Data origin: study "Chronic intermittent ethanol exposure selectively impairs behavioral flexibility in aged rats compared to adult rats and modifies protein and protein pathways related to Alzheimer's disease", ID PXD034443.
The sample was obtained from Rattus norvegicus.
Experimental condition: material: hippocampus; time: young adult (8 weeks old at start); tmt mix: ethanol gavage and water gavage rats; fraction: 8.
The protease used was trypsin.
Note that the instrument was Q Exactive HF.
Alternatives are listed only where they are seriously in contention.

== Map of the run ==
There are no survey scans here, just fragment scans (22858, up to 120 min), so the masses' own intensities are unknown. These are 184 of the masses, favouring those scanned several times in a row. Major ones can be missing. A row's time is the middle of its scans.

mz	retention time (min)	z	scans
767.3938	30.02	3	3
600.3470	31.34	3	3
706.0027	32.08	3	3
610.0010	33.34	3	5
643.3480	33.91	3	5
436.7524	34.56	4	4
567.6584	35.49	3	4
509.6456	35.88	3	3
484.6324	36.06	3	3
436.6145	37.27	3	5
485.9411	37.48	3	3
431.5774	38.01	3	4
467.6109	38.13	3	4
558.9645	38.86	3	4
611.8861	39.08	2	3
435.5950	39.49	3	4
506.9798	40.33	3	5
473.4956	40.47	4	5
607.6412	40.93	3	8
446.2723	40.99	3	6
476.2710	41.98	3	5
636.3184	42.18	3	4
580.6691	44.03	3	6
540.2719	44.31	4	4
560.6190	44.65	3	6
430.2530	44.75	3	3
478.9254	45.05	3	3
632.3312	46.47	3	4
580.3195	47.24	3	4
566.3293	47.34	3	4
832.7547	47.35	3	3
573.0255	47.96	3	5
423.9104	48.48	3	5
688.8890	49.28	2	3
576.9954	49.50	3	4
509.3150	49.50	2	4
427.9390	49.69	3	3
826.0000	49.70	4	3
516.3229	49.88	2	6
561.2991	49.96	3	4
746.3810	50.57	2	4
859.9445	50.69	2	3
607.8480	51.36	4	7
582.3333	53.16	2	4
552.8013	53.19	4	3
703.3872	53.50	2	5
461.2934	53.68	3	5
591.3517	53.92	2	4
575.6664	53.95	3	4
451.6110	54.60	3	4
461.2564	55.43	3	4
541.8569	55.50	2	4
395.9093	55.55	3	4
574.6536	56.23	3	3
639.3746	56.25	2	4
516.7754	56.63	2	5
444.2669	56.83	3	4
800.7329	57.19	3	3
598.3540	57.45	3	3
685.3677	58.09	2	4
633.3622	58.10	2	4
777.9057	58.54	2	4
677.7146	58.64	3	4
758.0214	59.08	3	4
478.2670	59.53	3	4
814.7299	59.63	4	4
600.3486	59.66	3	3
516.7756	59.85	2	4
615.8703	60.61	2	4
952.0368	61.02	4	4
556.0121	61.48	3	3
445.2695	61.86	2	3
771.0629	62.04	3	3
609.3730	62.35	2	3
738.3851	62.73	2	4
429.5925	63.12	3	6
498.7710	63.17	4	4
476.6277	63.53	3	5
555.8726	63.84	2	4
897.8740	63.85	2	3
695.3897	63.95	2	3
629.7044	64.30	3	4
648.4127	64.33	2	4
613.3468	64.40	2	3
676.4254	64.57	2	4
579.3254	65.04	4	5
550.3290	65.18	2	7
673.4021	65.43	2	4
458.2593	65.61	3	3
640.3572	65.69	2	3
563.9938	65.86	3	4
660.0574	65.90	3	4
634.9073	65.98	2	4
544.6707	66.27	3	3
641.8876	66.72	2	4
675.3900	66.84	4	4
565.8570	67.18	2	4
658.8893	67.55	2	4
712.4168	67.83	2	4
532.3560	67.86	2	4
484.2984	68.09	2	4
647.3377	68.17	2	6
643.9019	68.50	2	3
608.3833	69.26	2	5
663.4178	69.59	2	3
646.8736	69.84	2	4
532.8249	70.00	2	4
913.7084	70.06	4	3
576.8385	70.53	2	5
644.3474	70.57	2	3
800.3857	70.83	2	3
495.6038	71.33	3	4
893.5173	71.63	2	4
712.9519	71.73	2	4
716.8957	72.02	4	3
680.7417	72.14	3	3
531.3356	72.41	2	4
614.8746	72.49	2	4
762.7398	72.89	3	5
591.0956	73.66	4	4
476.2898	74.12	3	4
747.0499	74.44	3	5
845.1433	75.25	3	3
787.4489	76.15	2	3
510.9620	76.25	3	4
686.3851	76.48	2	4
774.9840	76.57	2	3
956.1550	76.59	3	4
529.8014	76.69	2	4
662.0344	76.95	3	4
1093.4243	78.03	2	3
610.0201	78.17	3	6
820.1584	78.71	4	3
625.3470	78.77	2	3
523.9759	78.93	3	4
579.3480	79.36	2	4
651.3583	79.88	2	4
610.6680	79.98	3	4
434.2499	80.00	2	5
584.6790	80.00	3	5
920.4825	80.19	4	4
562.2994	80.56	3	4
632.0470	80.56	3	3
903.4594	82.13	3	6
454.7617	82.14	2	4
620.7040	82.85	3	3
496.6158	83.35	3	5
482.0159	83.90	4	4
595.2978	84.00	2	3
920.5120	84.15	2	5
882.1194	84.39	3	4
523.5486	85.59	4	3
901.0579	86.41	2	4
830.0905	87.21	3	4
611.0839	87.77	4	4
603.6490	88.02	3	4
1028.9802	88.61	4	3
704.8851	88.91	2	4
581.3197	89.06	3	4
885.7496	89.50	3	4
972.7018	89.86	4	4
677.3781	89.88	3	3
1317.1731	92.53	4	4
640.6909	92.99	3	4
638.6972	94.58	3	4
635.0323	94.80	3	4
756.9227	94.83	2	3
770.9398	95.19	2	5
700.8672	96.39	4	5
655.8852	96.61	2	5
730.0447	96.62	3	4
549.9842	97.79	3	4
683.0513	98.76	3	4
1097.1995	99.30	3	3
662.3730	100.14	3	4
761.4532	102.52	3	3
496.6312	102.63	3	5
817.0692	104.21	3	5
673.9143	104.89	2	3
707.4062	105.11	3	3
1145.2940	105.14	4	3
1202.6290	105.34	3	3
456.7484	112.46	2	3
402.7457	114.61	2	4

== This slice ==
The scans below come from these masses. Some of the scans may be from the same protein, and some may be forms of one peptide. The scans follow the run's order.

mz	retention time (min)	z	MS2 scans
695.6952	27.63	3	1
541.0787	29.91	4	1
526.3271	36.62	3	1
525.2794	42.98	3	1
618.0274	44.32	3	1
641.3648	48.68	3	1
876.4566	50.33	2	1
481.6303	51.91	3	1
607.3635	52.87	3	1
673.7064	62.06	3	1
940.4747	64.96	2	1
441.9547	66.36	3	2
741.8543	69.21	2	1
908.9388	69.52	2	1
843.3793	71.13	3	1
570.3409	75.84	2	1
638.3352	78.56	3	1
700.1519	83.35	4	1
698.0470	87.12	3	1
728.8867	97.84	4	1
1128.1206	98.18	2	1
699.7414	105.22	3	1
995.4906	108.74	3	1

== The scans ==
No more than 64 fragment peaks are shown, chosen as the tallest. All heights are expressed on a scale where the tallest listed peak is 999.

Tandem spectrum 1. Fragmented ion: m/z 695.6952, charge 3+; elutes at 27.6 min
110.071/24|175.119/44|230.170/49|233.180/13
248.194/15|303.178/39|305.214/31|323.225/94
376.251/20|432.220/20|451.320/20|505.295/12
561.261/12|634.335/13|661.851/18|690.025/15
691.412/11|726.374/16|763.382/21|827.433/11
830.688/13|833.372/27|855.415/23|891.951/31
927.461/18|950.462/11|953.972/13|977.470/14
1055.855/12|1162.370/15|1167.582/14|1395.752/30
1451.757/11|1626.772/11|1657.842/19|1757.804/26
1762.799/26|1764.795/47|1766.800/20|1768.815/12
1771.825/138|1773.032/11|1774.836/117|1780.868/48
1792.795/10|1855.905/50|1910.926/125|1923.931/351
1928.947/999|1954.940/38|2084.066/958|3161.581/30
Peptide call: (+304.21)-AEEEGK(+304.21)GSQEEAGR
Probability: 0.90
Source protein: PAXIP1-associated glutamate-rich protein 1 (Pagr1, Q5M865)
Peaks accounted for: 175.119 y1+, 303.178 y3+, 305.214 cleaved tag, 376.251 b1+, 432.220 y4+, 505.295 b2+, 561.261 y5+, 634.335 b3+, 661.851 y10++, 690.025 precursor-NH3+++, 726.374 y11++, 763.382 b4+, 827.433 b10++, 833.372 y8+, 855.415 y13++, 891.951 b11++, 927.461 b12++, 1451.757 y11+

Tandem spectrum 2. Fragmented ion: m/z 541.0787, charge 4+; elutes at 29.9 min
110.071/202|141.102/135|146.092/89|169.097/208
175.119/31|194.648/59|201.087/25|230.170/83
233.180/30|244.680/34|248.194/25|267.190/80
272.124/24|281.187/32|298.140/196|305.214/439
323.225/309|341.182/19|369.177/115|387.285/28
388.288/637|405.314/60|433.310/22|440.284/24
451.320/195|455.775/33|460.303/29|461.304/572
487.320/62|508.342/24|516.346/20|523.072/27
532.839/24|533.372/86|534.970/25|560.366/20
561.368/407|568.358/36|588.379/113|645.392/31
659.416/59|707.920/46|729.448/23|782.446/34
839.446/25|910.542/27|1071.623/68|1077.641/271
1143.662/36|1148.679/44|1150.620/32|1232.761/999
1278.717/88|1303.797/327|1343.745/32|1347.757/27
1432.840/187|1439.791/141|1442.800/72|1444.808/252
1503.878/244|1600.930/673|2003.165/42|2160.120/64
Peptide call: unassigned

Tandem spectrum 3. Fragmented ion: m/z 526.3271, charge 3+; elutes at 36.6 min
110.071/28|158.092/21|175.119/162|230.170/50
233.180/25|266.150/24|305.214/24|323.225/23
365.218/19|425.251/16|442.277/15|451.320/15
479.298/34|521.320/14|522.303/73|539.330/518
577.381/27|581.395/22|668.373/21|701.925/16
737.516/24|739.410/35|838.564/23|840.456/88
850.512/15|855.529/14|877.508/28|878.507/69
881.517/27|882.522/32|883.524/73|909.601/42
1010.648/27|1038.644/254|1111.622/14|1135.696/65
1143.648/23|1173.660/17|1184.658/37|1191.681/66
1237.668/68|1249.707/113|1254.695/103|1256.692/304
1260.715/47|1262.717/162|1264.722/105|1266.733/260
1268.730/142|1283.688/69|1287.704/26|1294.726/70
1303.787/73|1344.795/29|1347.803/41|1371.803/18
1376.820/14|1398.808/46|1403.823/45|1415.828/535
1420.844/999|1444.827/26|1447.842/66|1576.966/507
Peptide call: (+304.21)-K(+304.21)TAEPPAVR
Probability: 0.99
Source protein: Damage-control phosphatase ARMT1 (Armt1, Q6AYT5)
Peaks accounted for: 158.092 y1-NH3+, 175.119 y1+, 266.150 int PPA, 305.214 cleaved tag, 365.218 int PPAV, 425.251 y4-NH3+, 442.277 y4+, 522.303 y5-NH3+, 539.330 y5+, 668.373 y6+, 701.925 b8++, 737.516 b1+, 739.410 y7+, 838.564 b2+, 840.456 y8+, 909.601 b3+, 1010.648 a4+, 1038.644 b4+, 1135.696 b5+, 1303.787 b7+, 1576.966 precursor+

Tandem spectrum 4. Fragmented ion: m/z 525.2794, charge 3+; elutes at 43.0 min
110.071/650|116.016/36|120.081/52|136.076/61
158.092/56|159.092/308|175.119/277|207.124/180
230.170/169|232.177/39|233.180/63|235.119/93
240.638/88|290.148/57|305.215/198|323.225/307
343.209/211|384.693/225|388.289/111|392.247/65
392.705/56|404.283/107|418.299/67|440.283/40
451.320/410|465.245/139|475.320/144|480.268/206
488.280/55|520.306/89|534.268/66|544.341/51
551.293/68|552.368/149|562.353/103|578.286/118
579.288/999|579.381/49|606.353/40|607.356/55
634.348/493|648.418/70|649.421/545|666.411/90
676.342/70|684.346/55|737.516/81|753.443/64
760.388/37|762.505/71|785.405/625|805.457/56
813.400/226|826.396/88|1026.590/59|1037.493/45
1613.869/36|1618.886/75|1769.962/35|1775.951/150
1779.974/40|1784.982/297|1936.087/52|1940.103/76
Peptide call: (+304.21)-VAC(+57.02)IGAW(+31.99)HPAR
Probability: 0.85
Alternative assignments: anything else, probability 0.15
Source protein: Large ribosomal subunit protein uL3 (Rpl3, P21531)
Peaks accounted for: 110.071 immonium H, 158.092 y1-NH3+, 159.092 immonium W, 175.119 y1+, 240.638 y4++, 305.215 cleaved tag, 343.209 y3+, 404.283 b1+, 475.320 b2+, 480.268 y4+, 607.356 a3+, 805.457 b5+, 826.396 y7+

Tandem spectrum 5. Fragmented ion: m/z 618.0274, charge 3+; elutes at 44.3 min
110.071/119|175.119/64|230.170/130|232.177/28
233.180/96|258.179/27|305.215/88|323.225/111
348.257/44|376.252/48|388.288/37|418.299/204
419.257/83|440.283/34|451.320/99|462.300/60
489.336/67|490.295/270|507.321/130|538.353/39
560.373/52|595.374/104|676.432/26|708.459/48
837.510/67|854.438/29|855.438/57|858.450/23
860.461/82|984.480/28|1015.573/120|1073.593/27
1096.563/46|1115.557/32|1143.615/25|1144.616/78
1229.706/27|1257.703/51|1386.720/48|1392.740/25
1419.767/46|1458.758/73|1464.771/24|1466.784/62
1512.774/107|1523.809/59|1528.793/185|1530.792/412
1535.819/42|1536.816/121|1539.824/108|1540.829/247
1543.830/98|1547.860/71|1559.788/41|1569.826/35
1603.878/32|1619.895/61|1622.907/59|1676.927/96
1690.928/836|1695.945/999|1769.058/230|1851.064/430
Peptide call: (+304.21)-K(+304.21)M(+31.99)DELGSK(+304.21)
Probability: 0.40
Alternative assignments: anything else, probability 0.60
Source protein: Claudin-11 (Cldn11, Q99P82), if the peptide is right
Peaks accounted for: 305.215 cleaved tag, 419.257 y5++, 451.320 y1+, 538.353 y2+, 595.374 y3+, 708.459 y4+, 1015.573 b3+, 1115.557 y7+, 1144.616 b4+, 1229.706 a5+, 1257.703 b5+

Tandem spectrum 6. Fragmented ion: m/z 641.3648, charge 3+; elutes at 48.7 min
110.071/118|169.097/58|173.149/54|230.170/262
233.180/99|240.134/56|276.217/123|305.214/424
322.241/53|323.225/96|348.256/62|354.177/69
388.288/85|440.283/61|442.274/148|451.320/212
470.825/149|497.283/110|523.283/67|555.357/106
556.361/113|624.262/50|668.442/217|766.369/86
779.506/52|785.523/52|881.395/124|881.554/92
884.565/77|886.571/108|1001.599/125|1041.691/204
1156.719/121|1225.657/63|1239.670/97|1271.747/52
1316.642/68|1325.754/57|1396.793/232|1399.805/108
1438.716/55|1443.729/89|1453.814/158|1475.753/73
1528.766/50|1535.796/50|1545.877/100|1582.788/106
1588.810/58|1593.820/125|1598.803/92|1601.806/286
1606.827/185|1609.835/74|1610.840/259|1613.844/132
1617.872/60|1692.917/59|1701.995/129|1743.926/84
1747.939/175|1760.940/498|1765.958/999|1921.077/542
Peptide call: (+304.21)-W(+31.99)QDDTGK(+304.21)K(+304.21)
Probability: 0.40
Alternative assignments: anything else, probability 0.60
Source protein: Large ribosomal subunit protein uL3 (Rpl3, P21531), if the peptide is right
Peaks accounted for: 305.214 cleaved tag, 451.320 y1+, 470.825 y3++, 523.283 b1+, 766.369 b3+, 881.395 b4+, 1041.691 y4+, 1156.719 y5+, 1271.747 y6+, 1399.805 y7+

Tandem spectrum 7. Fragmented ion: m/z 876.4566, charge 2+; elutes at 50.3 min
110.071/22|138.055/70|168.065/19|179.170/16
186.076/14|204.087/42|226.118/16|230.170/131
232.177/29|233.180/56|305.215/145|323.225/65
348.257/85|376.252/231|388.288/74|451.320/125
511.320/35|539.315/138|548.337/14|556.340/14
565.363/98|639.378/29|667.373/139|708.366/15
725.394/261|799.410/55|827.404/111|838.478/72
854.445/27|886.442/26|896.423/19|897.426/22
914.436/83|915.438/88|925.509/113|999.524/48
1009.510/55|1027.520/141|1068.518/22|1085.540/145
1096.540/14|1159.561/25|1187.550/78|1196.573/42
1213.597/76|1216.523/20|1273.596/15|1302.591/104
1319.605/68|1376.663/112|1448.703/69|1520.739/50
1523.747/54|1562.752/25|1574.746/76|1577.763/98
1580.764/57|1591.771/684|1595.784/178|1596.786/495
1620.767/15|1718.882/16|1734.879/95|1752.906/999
Peptide call: (+304.21)-AYQC(+57.02)SIC(+57.02)NK(+304.21)
Probability: 0.99
Source protein: Zinc finger and BTB domain containing 20 (Zbtb20, D4A1U1)
Peaks accounted for: 305.215 cleaved tag, 348.257 a1+, 376.252 b1+, 451.320 y1+, 511.320 a2+, 539.315 b2+, 548.337 y2-NH3+, 565.363 y2+, 639.378 a3+, 667.373 b3+, 708.366 y3-NH3+, 725.394 y3+, 799.410 a4+, 827.404 b4+, 838.478 y4+, 886.442 a5+, 896.423 b5-H2O+, 914.436 b5+, 915.438 b5+ iso1, 925.509 y5+, 999.524 a6+, 1009.510 b6-H2O+, 1027.520 b6+, 1068.518 y6-NH3+, 1085.540 y6+, 1159.561 a7+, 1187.550 b7+, 1196.573 y7-NH3+, 1213.597 y7+, 1376.663 y8+

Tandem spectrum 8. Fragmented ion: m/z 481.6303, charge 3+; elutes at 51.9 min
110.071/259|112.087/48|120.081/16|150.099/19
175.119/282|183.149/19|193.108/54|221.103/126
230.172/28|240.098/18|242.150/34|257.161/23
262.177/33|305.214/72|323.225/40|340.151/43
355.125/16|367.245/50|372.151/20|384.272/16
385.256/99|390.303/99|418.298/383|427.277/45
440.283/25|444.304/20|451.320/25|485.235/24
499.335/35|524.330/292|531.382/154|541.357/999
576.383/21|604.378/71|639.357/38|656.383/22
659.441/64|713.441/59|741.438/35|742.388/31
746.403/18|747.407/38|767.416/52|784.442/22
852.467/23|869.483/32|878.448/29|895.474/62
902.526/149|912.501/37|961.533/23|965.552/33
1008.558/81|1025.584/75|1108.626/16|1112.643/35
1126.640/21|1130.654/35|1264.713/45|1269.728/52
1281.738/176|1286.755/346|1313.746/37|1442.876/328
Peptide call: (+304.21)-IIQQDPLRR
Probability: 0.99
Source protein: Arachidonate--CoA ligase (Slc27a4, A6JTS4)
Peaks accounted for: 112.087 immonium R-NH3, 175.119 y1+, 242.150 int IQ, 305.214 cleaved tag, 367.245 int PLR, 372.151 int QQD, 390.303 a1+, 418.298 b1+, 427.277 y3-NH3+, 444.304 y3+, 485.235 int IQQD, 524.330 y4-NH3+, 531.382 b2+, 541.357 y4+, 639.357 y5-NH3+, 656.383 y5+, 659.441 b3+, 767.416 y6-NH3+, 784.442 y6+, 895.474 y7-NH3+, 902.526 b5+, 912.501 y7+, 1008.558 y8-NH3+, 1025.584 y8+, 1442.876 precursor+

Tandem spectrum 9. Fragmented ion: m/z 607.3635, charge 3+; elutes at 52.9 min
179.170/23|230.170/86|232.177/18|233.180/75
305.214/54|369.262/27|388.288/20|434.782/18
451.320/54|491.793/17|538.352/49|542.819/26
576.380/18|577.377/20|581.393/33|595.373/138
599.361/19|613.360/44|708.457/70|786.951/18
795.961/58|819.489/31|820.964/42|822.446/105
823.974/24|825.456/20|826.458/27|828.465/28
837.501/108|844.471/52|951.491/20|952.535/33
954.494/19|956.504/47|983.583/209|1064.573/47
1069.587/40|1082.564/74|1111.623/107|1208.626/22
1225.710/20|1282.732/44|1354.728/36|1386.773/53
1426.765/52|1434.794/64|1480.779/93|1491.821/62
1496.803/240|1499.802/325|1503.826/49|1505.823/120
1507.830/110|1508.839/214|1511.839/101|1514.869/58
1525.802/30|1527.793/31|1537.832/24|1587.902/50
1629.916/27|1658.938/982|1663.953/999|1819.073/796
Peptide call: (+304.21)-K(+304.21)MDELGSK(+304.21)
Probability: 0.90
Source protein: Claudin-11 (Cldn11, Q99P82)
Peaks accounted for: 305.214 cleaved tag, 369.262 b1++, 434.782 b2++, 451.320 y1+, 538.352 y2+, 595.373 y3+, 613.360 b5++, 708.457 y4+, 819.489 y5-H2O+, 837.501 y5+, 952.535 y6+, 983.583 b3+, 1225.710 b5+, 1282.732 b6+

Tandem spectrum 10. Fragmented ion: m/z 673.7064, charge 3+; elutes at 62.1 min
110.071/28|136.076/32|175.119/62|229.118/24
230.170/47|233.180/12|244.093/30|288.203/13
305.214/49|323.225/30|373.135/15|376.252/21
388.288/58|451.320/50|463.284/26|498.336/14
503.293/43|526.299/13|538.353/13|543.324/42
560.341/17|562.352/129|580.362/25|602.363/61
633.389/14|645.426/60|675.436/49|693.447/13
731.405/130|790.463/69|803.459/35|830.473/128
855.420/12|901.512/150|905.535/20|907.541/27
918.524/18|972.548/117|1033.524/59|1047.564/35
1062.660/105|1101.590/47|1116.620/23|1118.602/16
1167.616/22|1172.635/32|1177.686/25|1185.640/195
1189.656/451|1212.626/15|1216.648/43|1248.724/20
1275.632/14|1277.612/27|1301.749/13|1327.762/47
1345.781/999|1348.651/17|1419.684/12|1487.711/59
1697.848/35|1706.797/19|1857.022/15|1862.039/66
Peptide call: K(+304.21)EIDQEAAVEVSQLR
Probability: 0.99
Source protein: Cytochrome b-c1 complex subunit Rieske, mitochondrial (Uqcrfs1, P20788)
Peaks accounted for: 175.119 y1+, 288.203 y2+, 305.214 cleaved tag, 373.135 int DQE, 503.293 y4+, 562.352 b2+, 602.363 y5+, 675.436 b3+, 731.405 y6+, 790.463 b4+, 830.473 y7+, 901.512 y8+, 918.524 b5+, 972.548 y9+, 1047.564 b6+, 1101.590 y10+, 1118.602 b7+, 1212.626 y11-NH3+

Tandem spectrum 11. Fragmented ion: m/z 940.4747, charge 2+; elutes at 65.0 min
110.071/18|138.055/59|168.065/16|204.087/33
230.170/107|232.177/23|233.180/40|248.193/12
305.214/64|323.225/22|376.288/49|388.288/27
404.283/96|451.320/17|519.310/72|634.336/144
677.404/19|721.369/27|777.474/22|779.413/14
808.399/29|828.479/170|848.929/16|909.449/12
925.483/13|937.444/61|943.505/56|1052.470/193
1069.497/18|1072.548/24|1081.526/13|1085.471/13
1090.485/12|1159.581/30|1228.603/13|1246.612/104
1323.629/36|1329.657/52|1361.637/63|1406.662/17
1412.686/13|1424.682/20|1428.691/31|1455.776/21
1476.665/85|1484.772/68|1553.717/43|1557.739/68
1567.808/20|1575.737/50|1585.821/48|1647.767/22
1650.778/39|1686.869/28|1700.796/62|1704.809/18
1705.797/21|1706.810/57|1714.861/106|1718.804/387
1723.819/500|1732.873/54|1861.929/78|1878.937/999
Peptide call: (+304.21)-VDDSSEDK(+304.21)TEF
Probability: 0.99
Source protein: Alanine--tRNA ligase, cytoplasmic (Aars1, P50475)
Peaks accounted for: 305.214 cleaved tag, 376.288 a1+, 404.283 b1+, 519.310 b2+, 634.336 b3+, 721.369 b4+, 808.399 b5+, 828.479 y4+, 848.929 b10-H2O++, 909.449 a6+, 937.444 b6+, 943.505 y5+, 1052.470 b7+, 1072.548 y6+, 1159.581 y7+, 1228.603 y8-H2O+, 1246.612 y8+, 1361.637 y9+, 1476.665 y10+, 1484.772 b8+, 1567.808 b9-H2O+, 1585.821 b9+, 1686.869 a10+, 1714.861 b10+

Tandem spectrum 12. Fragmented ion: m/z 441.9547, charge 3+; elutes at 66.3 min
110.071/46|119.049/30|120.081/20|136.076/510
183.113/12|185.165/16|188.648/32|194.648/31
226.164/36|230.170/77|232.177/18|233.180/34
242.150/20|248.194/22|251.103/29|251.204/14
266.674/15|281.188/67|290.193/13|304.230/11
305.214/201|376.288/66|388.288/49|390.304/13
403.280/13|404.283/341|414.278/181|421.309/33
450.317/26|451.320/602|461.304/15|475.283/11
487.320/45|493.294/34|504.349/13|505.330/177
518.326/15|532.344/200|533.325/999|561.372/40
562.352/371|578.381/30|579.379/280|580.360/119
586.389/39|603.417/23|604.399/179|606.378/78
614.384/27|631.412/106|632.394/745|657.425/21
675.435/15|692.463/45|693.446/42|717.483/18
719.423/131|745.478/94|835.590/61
Peptide call: (+304.21)-VGAVLEK(+304.21)
Probability: 0.99
Source protein: Mitochondrial import receptor subunit TOM40B (Tomm40l, A4F267)
Peaks accounted for: 226.164 y1++, 305.214 cleaved tag, 376.288 a1+, 404.283 b1+, 451.320 y1+, 461.304 b2+, 504.349 a3+, 532.344 b3+, 562.352 y2-H2O+, 580.360 y2+, 603.417 a4+, 631.412 b4+, 675.435 y3-H2O+, 693.446 y3+

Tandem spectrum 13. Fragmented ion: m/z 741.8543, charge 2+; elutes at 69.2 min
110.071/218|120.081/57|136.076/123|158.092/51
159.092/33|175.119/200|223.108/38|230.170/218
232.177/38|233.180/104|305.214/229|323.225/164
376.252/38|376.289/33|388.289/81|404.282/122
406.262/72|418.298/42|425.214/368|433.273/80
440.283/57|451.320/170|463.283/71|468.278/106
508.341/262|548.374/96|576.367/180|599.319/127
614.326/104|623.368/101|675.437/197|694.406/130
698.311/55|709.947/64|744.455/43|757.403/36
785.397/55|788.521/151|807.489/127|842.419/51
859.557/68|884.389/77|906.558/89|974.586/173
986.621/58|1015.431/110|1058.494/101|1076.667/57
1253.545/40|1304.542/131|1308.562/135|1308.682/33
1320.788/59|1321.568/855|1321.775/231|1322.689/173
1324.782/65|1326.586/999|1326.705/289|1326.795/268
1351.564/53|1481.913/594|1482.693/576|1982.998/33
Peptide call: (+304.21)-YMWGTDSYR
Probability: 0.99
Source protein: Ubiquitin conjugation factor E4 A (Ube4a, Q6P7A2)
Peaks accounted for: 136.076 immonium Y, 158.092 y1-NH3+, 159.092 immonium W, 175.119 y1+, 305.214 cleaved tag, 425.214 y3+, 440.283 a1+, 468.278 b1+, 599.319 b2+, 698.311 y6+, 757.403 a3+, 785.397 b3+, 842.419 b4+, 884.389 y7+, 1015.431 y8+, 1058.494 b6+, 1482.693 precursor+

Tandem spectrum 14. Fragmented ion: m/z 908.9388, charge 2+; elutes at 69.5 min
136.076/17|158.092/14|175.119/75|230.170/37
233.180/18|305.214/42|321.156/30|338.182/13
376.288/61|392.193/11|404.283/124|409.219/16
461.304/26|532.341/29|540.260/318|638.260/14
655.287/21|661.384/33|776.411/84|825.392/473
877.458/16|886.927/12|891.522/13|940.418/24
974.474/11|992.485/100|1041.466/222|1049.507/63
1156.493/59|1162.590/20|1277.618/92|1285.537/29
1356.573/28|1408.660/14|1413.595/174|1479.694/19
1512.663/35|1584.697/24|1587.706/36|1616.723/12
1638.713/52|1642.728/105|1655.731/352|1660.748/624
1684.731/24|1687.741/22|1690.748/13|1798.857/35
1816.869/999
Peptide call: (+304.21)-VGAEDTDGIDMAYR
Probability: 0.99
Source protein: Alanine--tRNA ligase, cytoplasmic (Aars1, P50475)
Peaks accounted for: 136.076 immonium Y, 158.092 y1-NH3+, 175.119 y1+, 305.214 cleaved tag, 321.156 y2-NH3+, 338.182 y2+, 376.288 a1+, 392.193 y3-NH3+, 404.283 b1+, 409.219 y3+, 461.304 b2+, 532.341 b3+, 540.260 y4+, 638.260 y5-NH3+, 655.287 y5+, 661.384 b4+, 776.411 b5+, 825.392 y7+, 877.458 b6+, 940.418 y8+, 974.474 b7-H2O+, 992.485 b7+, 1041.466 y9+, 1049.507 b8+, 1156.493 y10+, 1162.590 b9+, 1277.618 b10+, 1285.537 y11+, 1356.573 y12+, 1408.660 b11+, 1413.595 y13+, 1479.694 b12+, 1816.869 precursor+

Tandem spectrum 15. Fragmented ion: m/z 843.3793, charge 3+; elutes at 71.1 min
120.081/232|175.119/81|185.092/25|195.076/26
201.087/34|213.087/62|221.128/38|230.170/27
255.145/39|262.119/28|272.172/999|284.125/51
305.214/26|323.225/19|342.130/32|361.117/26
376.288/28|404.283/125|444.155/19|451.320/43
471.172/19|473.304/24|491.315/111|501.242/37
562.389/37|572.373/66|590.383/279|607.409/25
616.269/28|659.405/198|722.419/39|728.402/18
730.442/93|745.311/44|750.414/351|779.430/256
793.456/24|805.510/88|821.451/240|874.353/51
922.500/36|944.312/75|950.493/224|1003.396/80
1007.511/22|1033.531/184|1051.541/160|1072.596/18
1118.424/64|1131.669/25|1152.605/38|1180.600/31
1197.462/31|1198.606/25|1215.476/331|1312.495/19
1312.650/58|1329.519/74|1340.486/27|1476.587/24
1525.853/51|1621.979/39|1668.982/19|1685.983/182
Peptide call: unknown

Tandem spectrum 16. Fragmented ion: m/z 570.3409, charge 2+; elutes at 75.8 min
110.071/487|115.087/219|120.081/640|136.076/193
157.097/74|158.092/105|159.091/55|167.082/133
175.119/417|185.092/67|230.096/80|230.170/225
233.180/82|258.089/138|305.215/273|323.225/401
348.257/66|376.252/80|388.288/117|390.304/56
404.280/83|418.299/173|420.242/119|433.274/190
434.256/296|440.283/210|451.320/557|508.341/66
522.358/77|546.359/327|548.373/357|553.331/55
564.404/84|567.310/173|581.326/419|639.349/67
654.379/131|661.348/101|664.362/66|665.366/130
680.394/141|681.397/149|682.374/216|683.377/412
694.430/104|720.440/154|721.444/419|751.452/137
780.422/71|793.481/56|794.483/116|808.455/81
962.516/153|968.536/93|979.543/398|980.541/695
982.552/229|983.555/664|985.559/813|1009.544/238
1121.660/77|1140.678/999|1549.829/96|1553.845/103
Peptide call: (+304.21)-DFLLTAR
Probability: 0.40
Alternative assignments: anything else, probability 0.60
Source protein: Large ribosomal subunit protein eL38 (Rpl38, P63174), if the peptide is right
Peaks accounted for: 120.081 immonium F, 158.092 y1-NH3+, 175.119 y1+, 305.215 cleaved tag, 420.242 b1+, 567.310 b2+, 680.394 b3+, 720.440 y6+, 793.481 b4+

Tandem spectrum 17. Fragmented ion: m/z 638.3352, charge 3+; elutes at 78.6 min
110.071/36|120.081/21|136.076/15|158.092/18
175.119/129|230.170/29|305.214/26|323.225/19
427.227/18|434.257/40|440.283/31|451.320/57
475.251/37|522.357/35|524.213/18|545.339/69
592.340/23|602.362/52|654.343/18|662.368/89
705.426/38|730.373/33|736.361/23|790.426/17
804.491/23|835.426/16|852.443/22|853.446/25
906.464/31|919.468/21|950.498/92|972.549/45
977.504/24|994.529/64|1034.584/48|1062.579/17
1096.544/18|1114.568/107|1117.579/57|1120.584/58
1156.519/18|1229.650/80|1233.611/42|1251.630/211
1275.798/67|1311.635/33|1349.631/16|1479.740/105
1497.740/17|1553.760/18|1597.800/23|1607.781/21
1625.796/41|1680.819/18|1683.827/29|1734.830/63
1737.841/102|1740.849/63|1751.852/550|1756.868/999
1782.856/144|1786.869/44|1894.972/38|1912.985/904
Peptide call: none found

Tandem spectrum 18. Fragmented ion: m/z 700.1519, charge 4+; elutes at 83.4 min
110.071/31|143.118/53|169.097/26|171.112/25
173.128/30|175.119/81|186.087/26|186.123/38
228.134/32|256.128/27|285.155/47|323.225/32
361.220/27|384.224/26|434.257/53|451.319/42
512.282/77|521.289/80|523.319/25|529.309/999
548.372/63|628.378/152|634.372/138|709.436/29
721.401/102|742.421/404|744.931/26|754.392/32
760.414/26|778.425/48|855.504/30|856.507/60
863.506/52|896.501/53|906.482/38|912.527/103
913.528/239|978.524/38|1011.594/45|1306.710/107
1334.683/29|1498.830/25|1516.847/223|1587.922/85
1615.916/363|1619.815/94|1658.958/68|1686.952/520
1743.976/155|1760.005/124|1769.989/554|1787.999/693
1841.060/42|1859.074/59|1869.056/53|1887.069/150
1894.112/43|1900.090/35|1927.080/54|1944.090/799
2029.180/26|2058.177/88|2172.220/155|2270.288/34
Peptide call: (+304.21)-ESLSGQAATRPLVATVGLNVPASVR
Probability: 0.99
Source protein: Cytochrome b-c1 complex subunit Rieske, mitochondrial (Uqcrfs1, P20788)
Peaks accounted for: 175.119 y1+, 256.128 int PAS, 285.155 int GLN, 361.220 y3+, 384.224 int VGLN, 434.257 b1+, 512.282 y5-NH3+, 521.289 b2+, 529.309 y5+, 628.378 y6+, 634.372 b3+, 721.401 b4+, 742.421 y7+, 760.414 b5-H2O+, 778.425 b5+, 855.504 y8+, 906.482 b6+, 912.527 y9+, 1011.594 y10+, 1498.830 b12-NH3+

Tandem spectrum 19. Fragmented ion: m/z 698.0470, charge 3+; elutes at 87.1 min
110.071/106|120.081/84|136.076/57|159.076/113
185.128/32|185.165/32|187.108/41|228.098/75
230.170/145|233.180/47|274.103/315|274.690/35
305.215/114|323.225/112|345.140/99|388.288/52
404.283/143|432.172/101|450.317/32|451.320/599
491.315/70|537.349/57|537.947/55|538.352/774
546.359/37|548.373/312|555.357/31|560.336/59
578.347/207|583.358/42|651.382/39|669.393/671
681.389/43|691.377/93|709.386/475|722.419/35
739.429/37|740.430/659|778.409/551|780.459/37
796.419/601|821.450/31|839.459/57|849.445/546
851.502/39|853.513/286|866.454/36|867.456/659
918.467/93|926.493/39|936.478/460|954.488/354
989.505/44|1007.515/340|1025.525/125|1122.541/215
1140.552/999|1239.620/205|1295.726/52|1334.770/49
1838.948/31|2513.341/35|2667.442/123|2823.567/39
Peptide call: (+304.21)-VSSMSASADVLAMSK(+304.21)
Probability: 0.99
Source protein: Cytochrome b-c1 complex subunit Rieske, mitochondrial (Uqcrfs1, P20788)
Peaks accounted for: 159.076 int SA, 185.128 int LA, 274.103 int SAD, 305.215 cleaved tag, 345.140 int ASAD, 404.283 b1+, 451.320 y1+, 491.315 b2+, 538.352 y2+, 560.336 b3-H2O+, 578.347 b3+, 651.382 y3-H2O+, 669.393 y3+, 681.389 a4+, 691.377 b4-H2O+, 709.386 b4+, 722.419 y4-H2O+, 740.430 y4+, 778.409 b5-H2O+, 796.419 b5+, 839.459 a6+, 849.445 b6-H2O+, 853.513 y5+, 867.456 b6+, 926.493 a7+, 936.478 b7-H2O+, 954.488 b7+, 1007.515 b8-H2O+, 1025.525 b8+, 1122.541 b9-H2O+, 1140.552 b9+, 1239.620 b10+

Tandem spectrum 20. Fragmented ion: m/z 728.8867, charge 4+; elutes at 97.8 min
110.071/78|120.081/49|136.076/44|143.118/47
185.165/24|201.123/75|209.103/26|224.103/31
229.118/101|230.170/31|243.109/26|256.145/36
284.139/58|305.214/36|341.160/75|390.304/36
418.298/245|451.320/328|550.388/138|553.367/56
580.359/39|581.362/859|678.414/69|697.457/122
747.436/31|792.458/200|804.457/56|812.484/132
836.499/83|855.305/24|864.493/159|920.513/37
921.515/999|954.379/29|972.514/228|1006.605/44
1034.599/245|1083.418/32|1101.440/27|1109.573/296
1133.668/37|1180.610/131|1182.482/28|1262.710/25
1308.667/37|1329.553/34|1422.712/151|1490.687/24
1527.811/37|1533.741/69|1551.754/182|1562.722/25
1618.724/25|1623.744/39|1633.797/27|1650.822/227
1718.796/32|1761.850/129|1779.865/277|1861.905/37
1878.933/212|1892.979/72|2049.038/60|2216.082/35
Peptide call: (+304.21)-LYPWGIVEVENQAHC(+57.02)DFVK(+304.21)
Probability: 0.99
Source protein: Septin-5 (Septin5, Q9JJM9)
Peaks accounted for: 110.071 immonium H, 120.081 immonium F, 136.076 immonium Y, 201.123 int VE-CO, 209.103 int AH, 229.118 int VE, 243.109 int NQ, 256.145 int PW-CO, 284.139 int PW, 305.214 cleaved tag, 341.160 int PWG, 390.304 a1+, 418.298 b1+, 451.320 y1+, 550.388 y2+, 553.367 a2+, 581.362 b2+, 678.414 b3+, 697.457 y3+, 812.484 y4+, 836.499 a4+, 864.493 b4+, 921.515 b5+, 972.514 y5+, 1006.605 a6+, 1034.599 b6+, 1109.573 y6+, 1133.668 b7+, 1180.610 y7+, 1262.710 b8+, 1308.667 y8+, 1422.712 y9+, 1533.741 y10-H2O+, 1551.754 y10+, 1633.797 y11-NH3+, 1650.822 y11+, 1761.850 y12-H2O+, 1779.865 y12+, 1861.905 y13-NH3+, 1878.933 y13+, 2049.038 y15+, 2216.082 b16+

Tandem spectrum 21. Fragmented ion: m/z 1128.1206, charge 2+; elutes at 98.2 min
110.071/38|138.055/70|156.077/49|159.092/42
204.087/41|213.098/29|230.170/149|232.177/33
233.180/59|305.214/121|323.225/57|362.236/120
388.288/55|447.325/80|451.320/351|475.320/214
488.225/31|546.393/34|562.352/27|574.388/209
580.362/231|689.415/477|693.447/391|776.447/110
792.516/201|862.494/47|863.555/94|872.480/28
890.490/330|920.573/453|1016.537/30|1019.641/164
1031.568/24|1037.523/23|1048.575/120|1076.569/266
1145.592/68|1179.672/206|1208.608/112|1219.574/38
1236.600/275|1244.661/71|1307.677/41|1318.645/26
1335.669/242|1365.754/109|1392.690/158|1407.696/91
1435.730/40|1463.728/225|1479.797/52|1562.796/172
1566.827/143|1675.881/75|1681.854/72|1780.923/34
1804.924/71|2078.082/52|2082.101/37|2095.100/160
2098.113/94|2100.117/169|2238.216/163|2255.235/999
Against scan 12, the neutral mass is about 931.38 Da heavier. The peaks in common include scan 12's y1+, y2+ and y3+. Moved by the same mass: scan 12's b1+ to 1335.669 (b9+ here), b2+ to 1392.690 (b10+ here), b3+ to 1463.728 (b11+ here), b4+ to 1562.796 (b12+ here).
Peptide call: (+304.21)-GLVDSNWC(+57.02)VGAVLEK(+304.21)
Probability: 0.99
Source protein: Mitochondrial import receptor subunit TOM40B (Tomm40l, A4F267)
Peaks accounted for: 159.092 immonium W, 305.214 cleaved tag, 362.236 b1+, 447.325 a2+, 451.320 y1+, 475.320 b2+, 546.393 a3+, 562.352 y2-H2O+, 574.388 b3+, 580.362 y2+, 689.415 b4+, 693.447 y3+, 776.447 b5+, 792.516 y4+, 862.494 a6+, 863.555 y5+, 872.480 b6-H2O+, 890.490 b6+, 920.573 y6+, 1019.641 y7+, 1048.575 a7+, 1076.569 b7+, 1179.672 y8+, 1208.608 a8+, 1219.574 b8-NH3+, 1236.600 b8+, 1307.677 a9+, 1318.645 b9-NH3+, 1335.669 b9+, 1365.754 y9+, 1392.690 b10+, 1435.730 a11+, 1463.728 b11+, 1479.797 y10+, 1562.796 b12+, 1566.827 y11+, 1675.881 b13+, 1681.854 y12+, 1780.923 y13+, 1804.924 b14+, 2255.235 precursor+

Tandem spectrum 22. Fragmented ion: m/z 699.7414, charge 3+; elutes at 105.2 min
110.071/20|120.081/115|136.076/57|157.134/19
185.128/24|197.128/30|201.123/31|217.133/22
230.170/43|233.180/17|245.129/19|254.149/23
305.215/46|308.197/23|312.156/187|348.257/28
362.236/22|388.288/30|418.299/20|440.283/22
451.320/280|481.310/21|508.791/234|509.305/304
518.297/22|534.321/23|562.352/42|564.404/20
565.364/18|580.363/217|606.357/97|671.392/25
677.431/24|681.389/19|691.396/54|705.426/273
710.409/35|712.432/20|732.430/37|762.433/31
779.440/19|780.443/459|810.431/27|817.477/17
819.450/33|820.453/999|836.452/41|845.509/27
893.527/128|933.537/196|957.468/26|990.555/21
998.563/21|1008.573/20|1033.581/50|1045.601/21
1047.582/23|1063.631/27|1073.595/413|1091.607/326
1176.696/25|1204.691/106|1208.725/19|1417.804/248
Peptide call: (+304.21)-GFPVDLTGLIAEEK(+304.21)
Probability: 0.99
Source protein: Alanine--tRNA ligase, cytoplasmic (Aars1, P50475)
Peaks accounted for: 120.081 immonium F, 157.134 int IA-CO, 185.128 int IA, 197.128 int PV, 217.133 int FP-CO, 245.129 int FP, 305.215 cleaved tag, 312.156 int PVD, 362.236 b1+, 451.320 y1+, 481.310 a2+, 509.305 b2+, 562.352 y2-H2O+, 580.363 y2+, 606.357 b3+, 677.431 a4+, 691.396 y3-H2O+, 705.426 b4+, 762.433 y4-H2O+, 780.443 y4+, 820.453 b5+, 893.527 y5+, 933.537 b6+, 1063.631 y7+, 1073.595 b8-H2O+, 1091.607 b8+, 1176.696 a9+, 1204.691 b9+

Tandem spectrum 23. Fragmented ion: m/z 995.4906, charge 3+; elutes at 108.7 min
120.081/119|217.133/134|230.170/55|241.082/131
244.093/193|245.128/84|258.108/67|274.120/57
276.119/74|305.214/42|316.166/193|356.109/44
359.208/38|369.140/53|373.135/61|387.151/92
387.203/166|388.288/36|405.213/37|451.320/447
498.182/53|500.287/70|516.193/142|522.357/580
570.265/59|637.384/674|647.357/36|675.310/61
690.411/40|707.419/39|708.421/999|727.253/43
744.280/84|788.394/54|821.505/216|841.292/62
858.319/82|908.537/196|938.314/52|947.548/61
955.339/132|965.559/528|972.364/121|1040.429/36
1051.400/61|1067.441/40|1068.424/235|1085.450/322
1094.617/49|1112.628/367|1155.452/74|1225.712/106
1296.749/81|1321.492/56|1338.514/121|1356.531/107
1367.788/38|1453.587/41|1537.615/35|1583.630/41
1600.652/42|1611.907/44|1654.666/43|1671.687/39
Peptide call: (+42.01)-TDQENNNNISSNPFAALFGSLADAK(+304.21)
Probability: 0.99
Source protein: Ubiquitin conjugation factor E4 A (Ube4a, Q6P7A2)
Peaks accounted for: 120.081 immonium F, 217.133 int PF-CO, 241.082 b2-H2O+, 244.093 int DQ, 245.128 int PF, 258.108 int QE, 305.214 cleaved tag, 316.166 int PFA, 369.140 b3-H2O+, 373.135 int DQE, 387.151 b3+, 387.203 int PFAA, 405.213 int LFGS, 451.320 y1+, 498.182 b4-H2O+, 500.287 int PFAAL, 516.193 b4+, 522.357 y2+, 637.384 y3+, 647.357 int PFAALF, 690.411 y4-H2O+, 708.421 y4+, 727.253 b6-NH3+, 744.280 b6+, 821.505 y5+, 841.292 b7-NH3+, 858.319 b7+, 908.537 y6+, 947.548 y7-H2O+, 955.339 b8-NH3+, 965.559 y7+, 972.364 b8+, 1067.441 b9-H2O+, 1068.424 b9-NH3+, 1085.450 b9+, 1094.617 y8-H2O+, 1112.628 y8+, 1155.452 b10-NH3+, 1225.712 y9+, 1296.749 y10+, 1356.531 b12-NH3+, 1367.788 y11+, 1453.587 b13-NH3+, 1600.652 b14-NH3+, 1611.907 y13+, 1671.687 b15-NH3+

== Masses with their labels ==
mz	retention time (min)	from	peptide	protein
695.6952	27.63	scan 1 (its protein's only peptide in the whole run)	(+304.21)-AEEEGK(+304.21)GSQEEAGR	Pagr1 (rests on one peptide)
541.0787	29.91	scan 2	unassigned	-
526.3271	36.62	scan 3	(+304.21)-K(+304.21)TAEPPAVR	Armt1
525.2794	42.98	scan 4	(+304.21)-VAC(+57.02)IGAW(+31.99)HPAR	Rpl3
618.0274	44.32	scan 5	(+304.21)-K(+304.21)M(+31.99)DELGSK(+304.21) (only a guess)	Cldn11, if the peptide is right
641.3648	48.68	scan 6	(+304.21)-W(+31.99)QDDTGK(+304.21)K(+304.21) (only a guess)	Rpl3, if the peptide is right
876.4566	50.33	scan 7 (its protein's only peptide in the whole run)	(+304.21)-AYQC(+57.02)SIC(+57.02)NK(+304.21)	Zbtb20 (rests on one peptide)
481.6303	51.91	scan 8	(+304.21)-IIQQDPLRR	Slc27a4
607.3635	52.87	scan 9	(+304.21)-K(+304.21)MDELGSK(+304.21)	Cldn11
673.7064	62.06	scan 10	K(+304.21)EIDQEAAVEVSQLR	Uqcrfs1
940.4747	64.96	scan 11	(+304.21)-VDDSSEDK(+304.21)TEF	Aars1
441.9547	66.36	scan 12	(+304.21)-VGAVLEK(+304.21)	Tomm40l
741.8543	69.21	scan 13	(+304.21)-YMWGTDSYR	Ube4a
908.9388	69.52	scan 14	(+304.21)-VGAEDTDGIDMAYR	Aars1
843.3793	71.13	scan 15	unassigned	-
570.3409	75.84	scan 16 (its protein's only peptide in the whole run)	(+304.21)-DFLLTAR (only a guess)	Rpl38, if the peptide is right (rests on one peptide)
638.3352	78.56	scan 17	unassigned	-
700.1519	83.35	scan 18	(+304.21)-ESLSGQAATRPLVATVGLNVPASVR	Uqcrfs1
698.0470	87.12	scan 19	(+304.21)-VSSMSASADVLAMSK(+304.21)	Uqcrfs1
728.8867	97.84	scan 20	(+304.21)-LYPWGIVEVENQAHC(+57.02)DFVK(+304.21)	Septin5
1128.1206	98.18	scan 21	(+304.21)-GLVDSNWC(+57.02)VGAVLEK(+304.21)	Tomm40l
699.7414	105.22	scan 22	(+304.21)-GFPVDLTGLIAEEK(+304.21)	Aars1
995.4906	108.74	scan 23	(+42.01)-TDQENNNNISSNPFAALFGSLADAK(+304.21)	Ube4a

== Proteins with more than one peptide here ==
- Scans 10, 18 and 19: 3 peptides of Cytochrome b-c1 complex subunit Rieske, mitochondrial (Uqcrfs1, P20788). These scans cover residues 53-77, 137-151 and 182-196 of its 274 residues.
- Scans 11, 14 and 22: 3 peptides of Alanine--tRNA ligase, cytoplasmic (Aars1, P50475). These scans cover residues 283-296, 419-432 and 551-561 of its 968 residues.
- Scans 12 and 21: 2 peptides of Mitochondrial import receptor subunit TOM40B (Tomm40l, A4F267). These scans cover residues 263-277 of its 308 residues.
- Scans 13 and 23: 2 peptides of Ubiquitin conjugation factor E4 A (Ube4a, Q6P7A2). These scans cover residues 2-26 and 754-762 of its 1066 residues.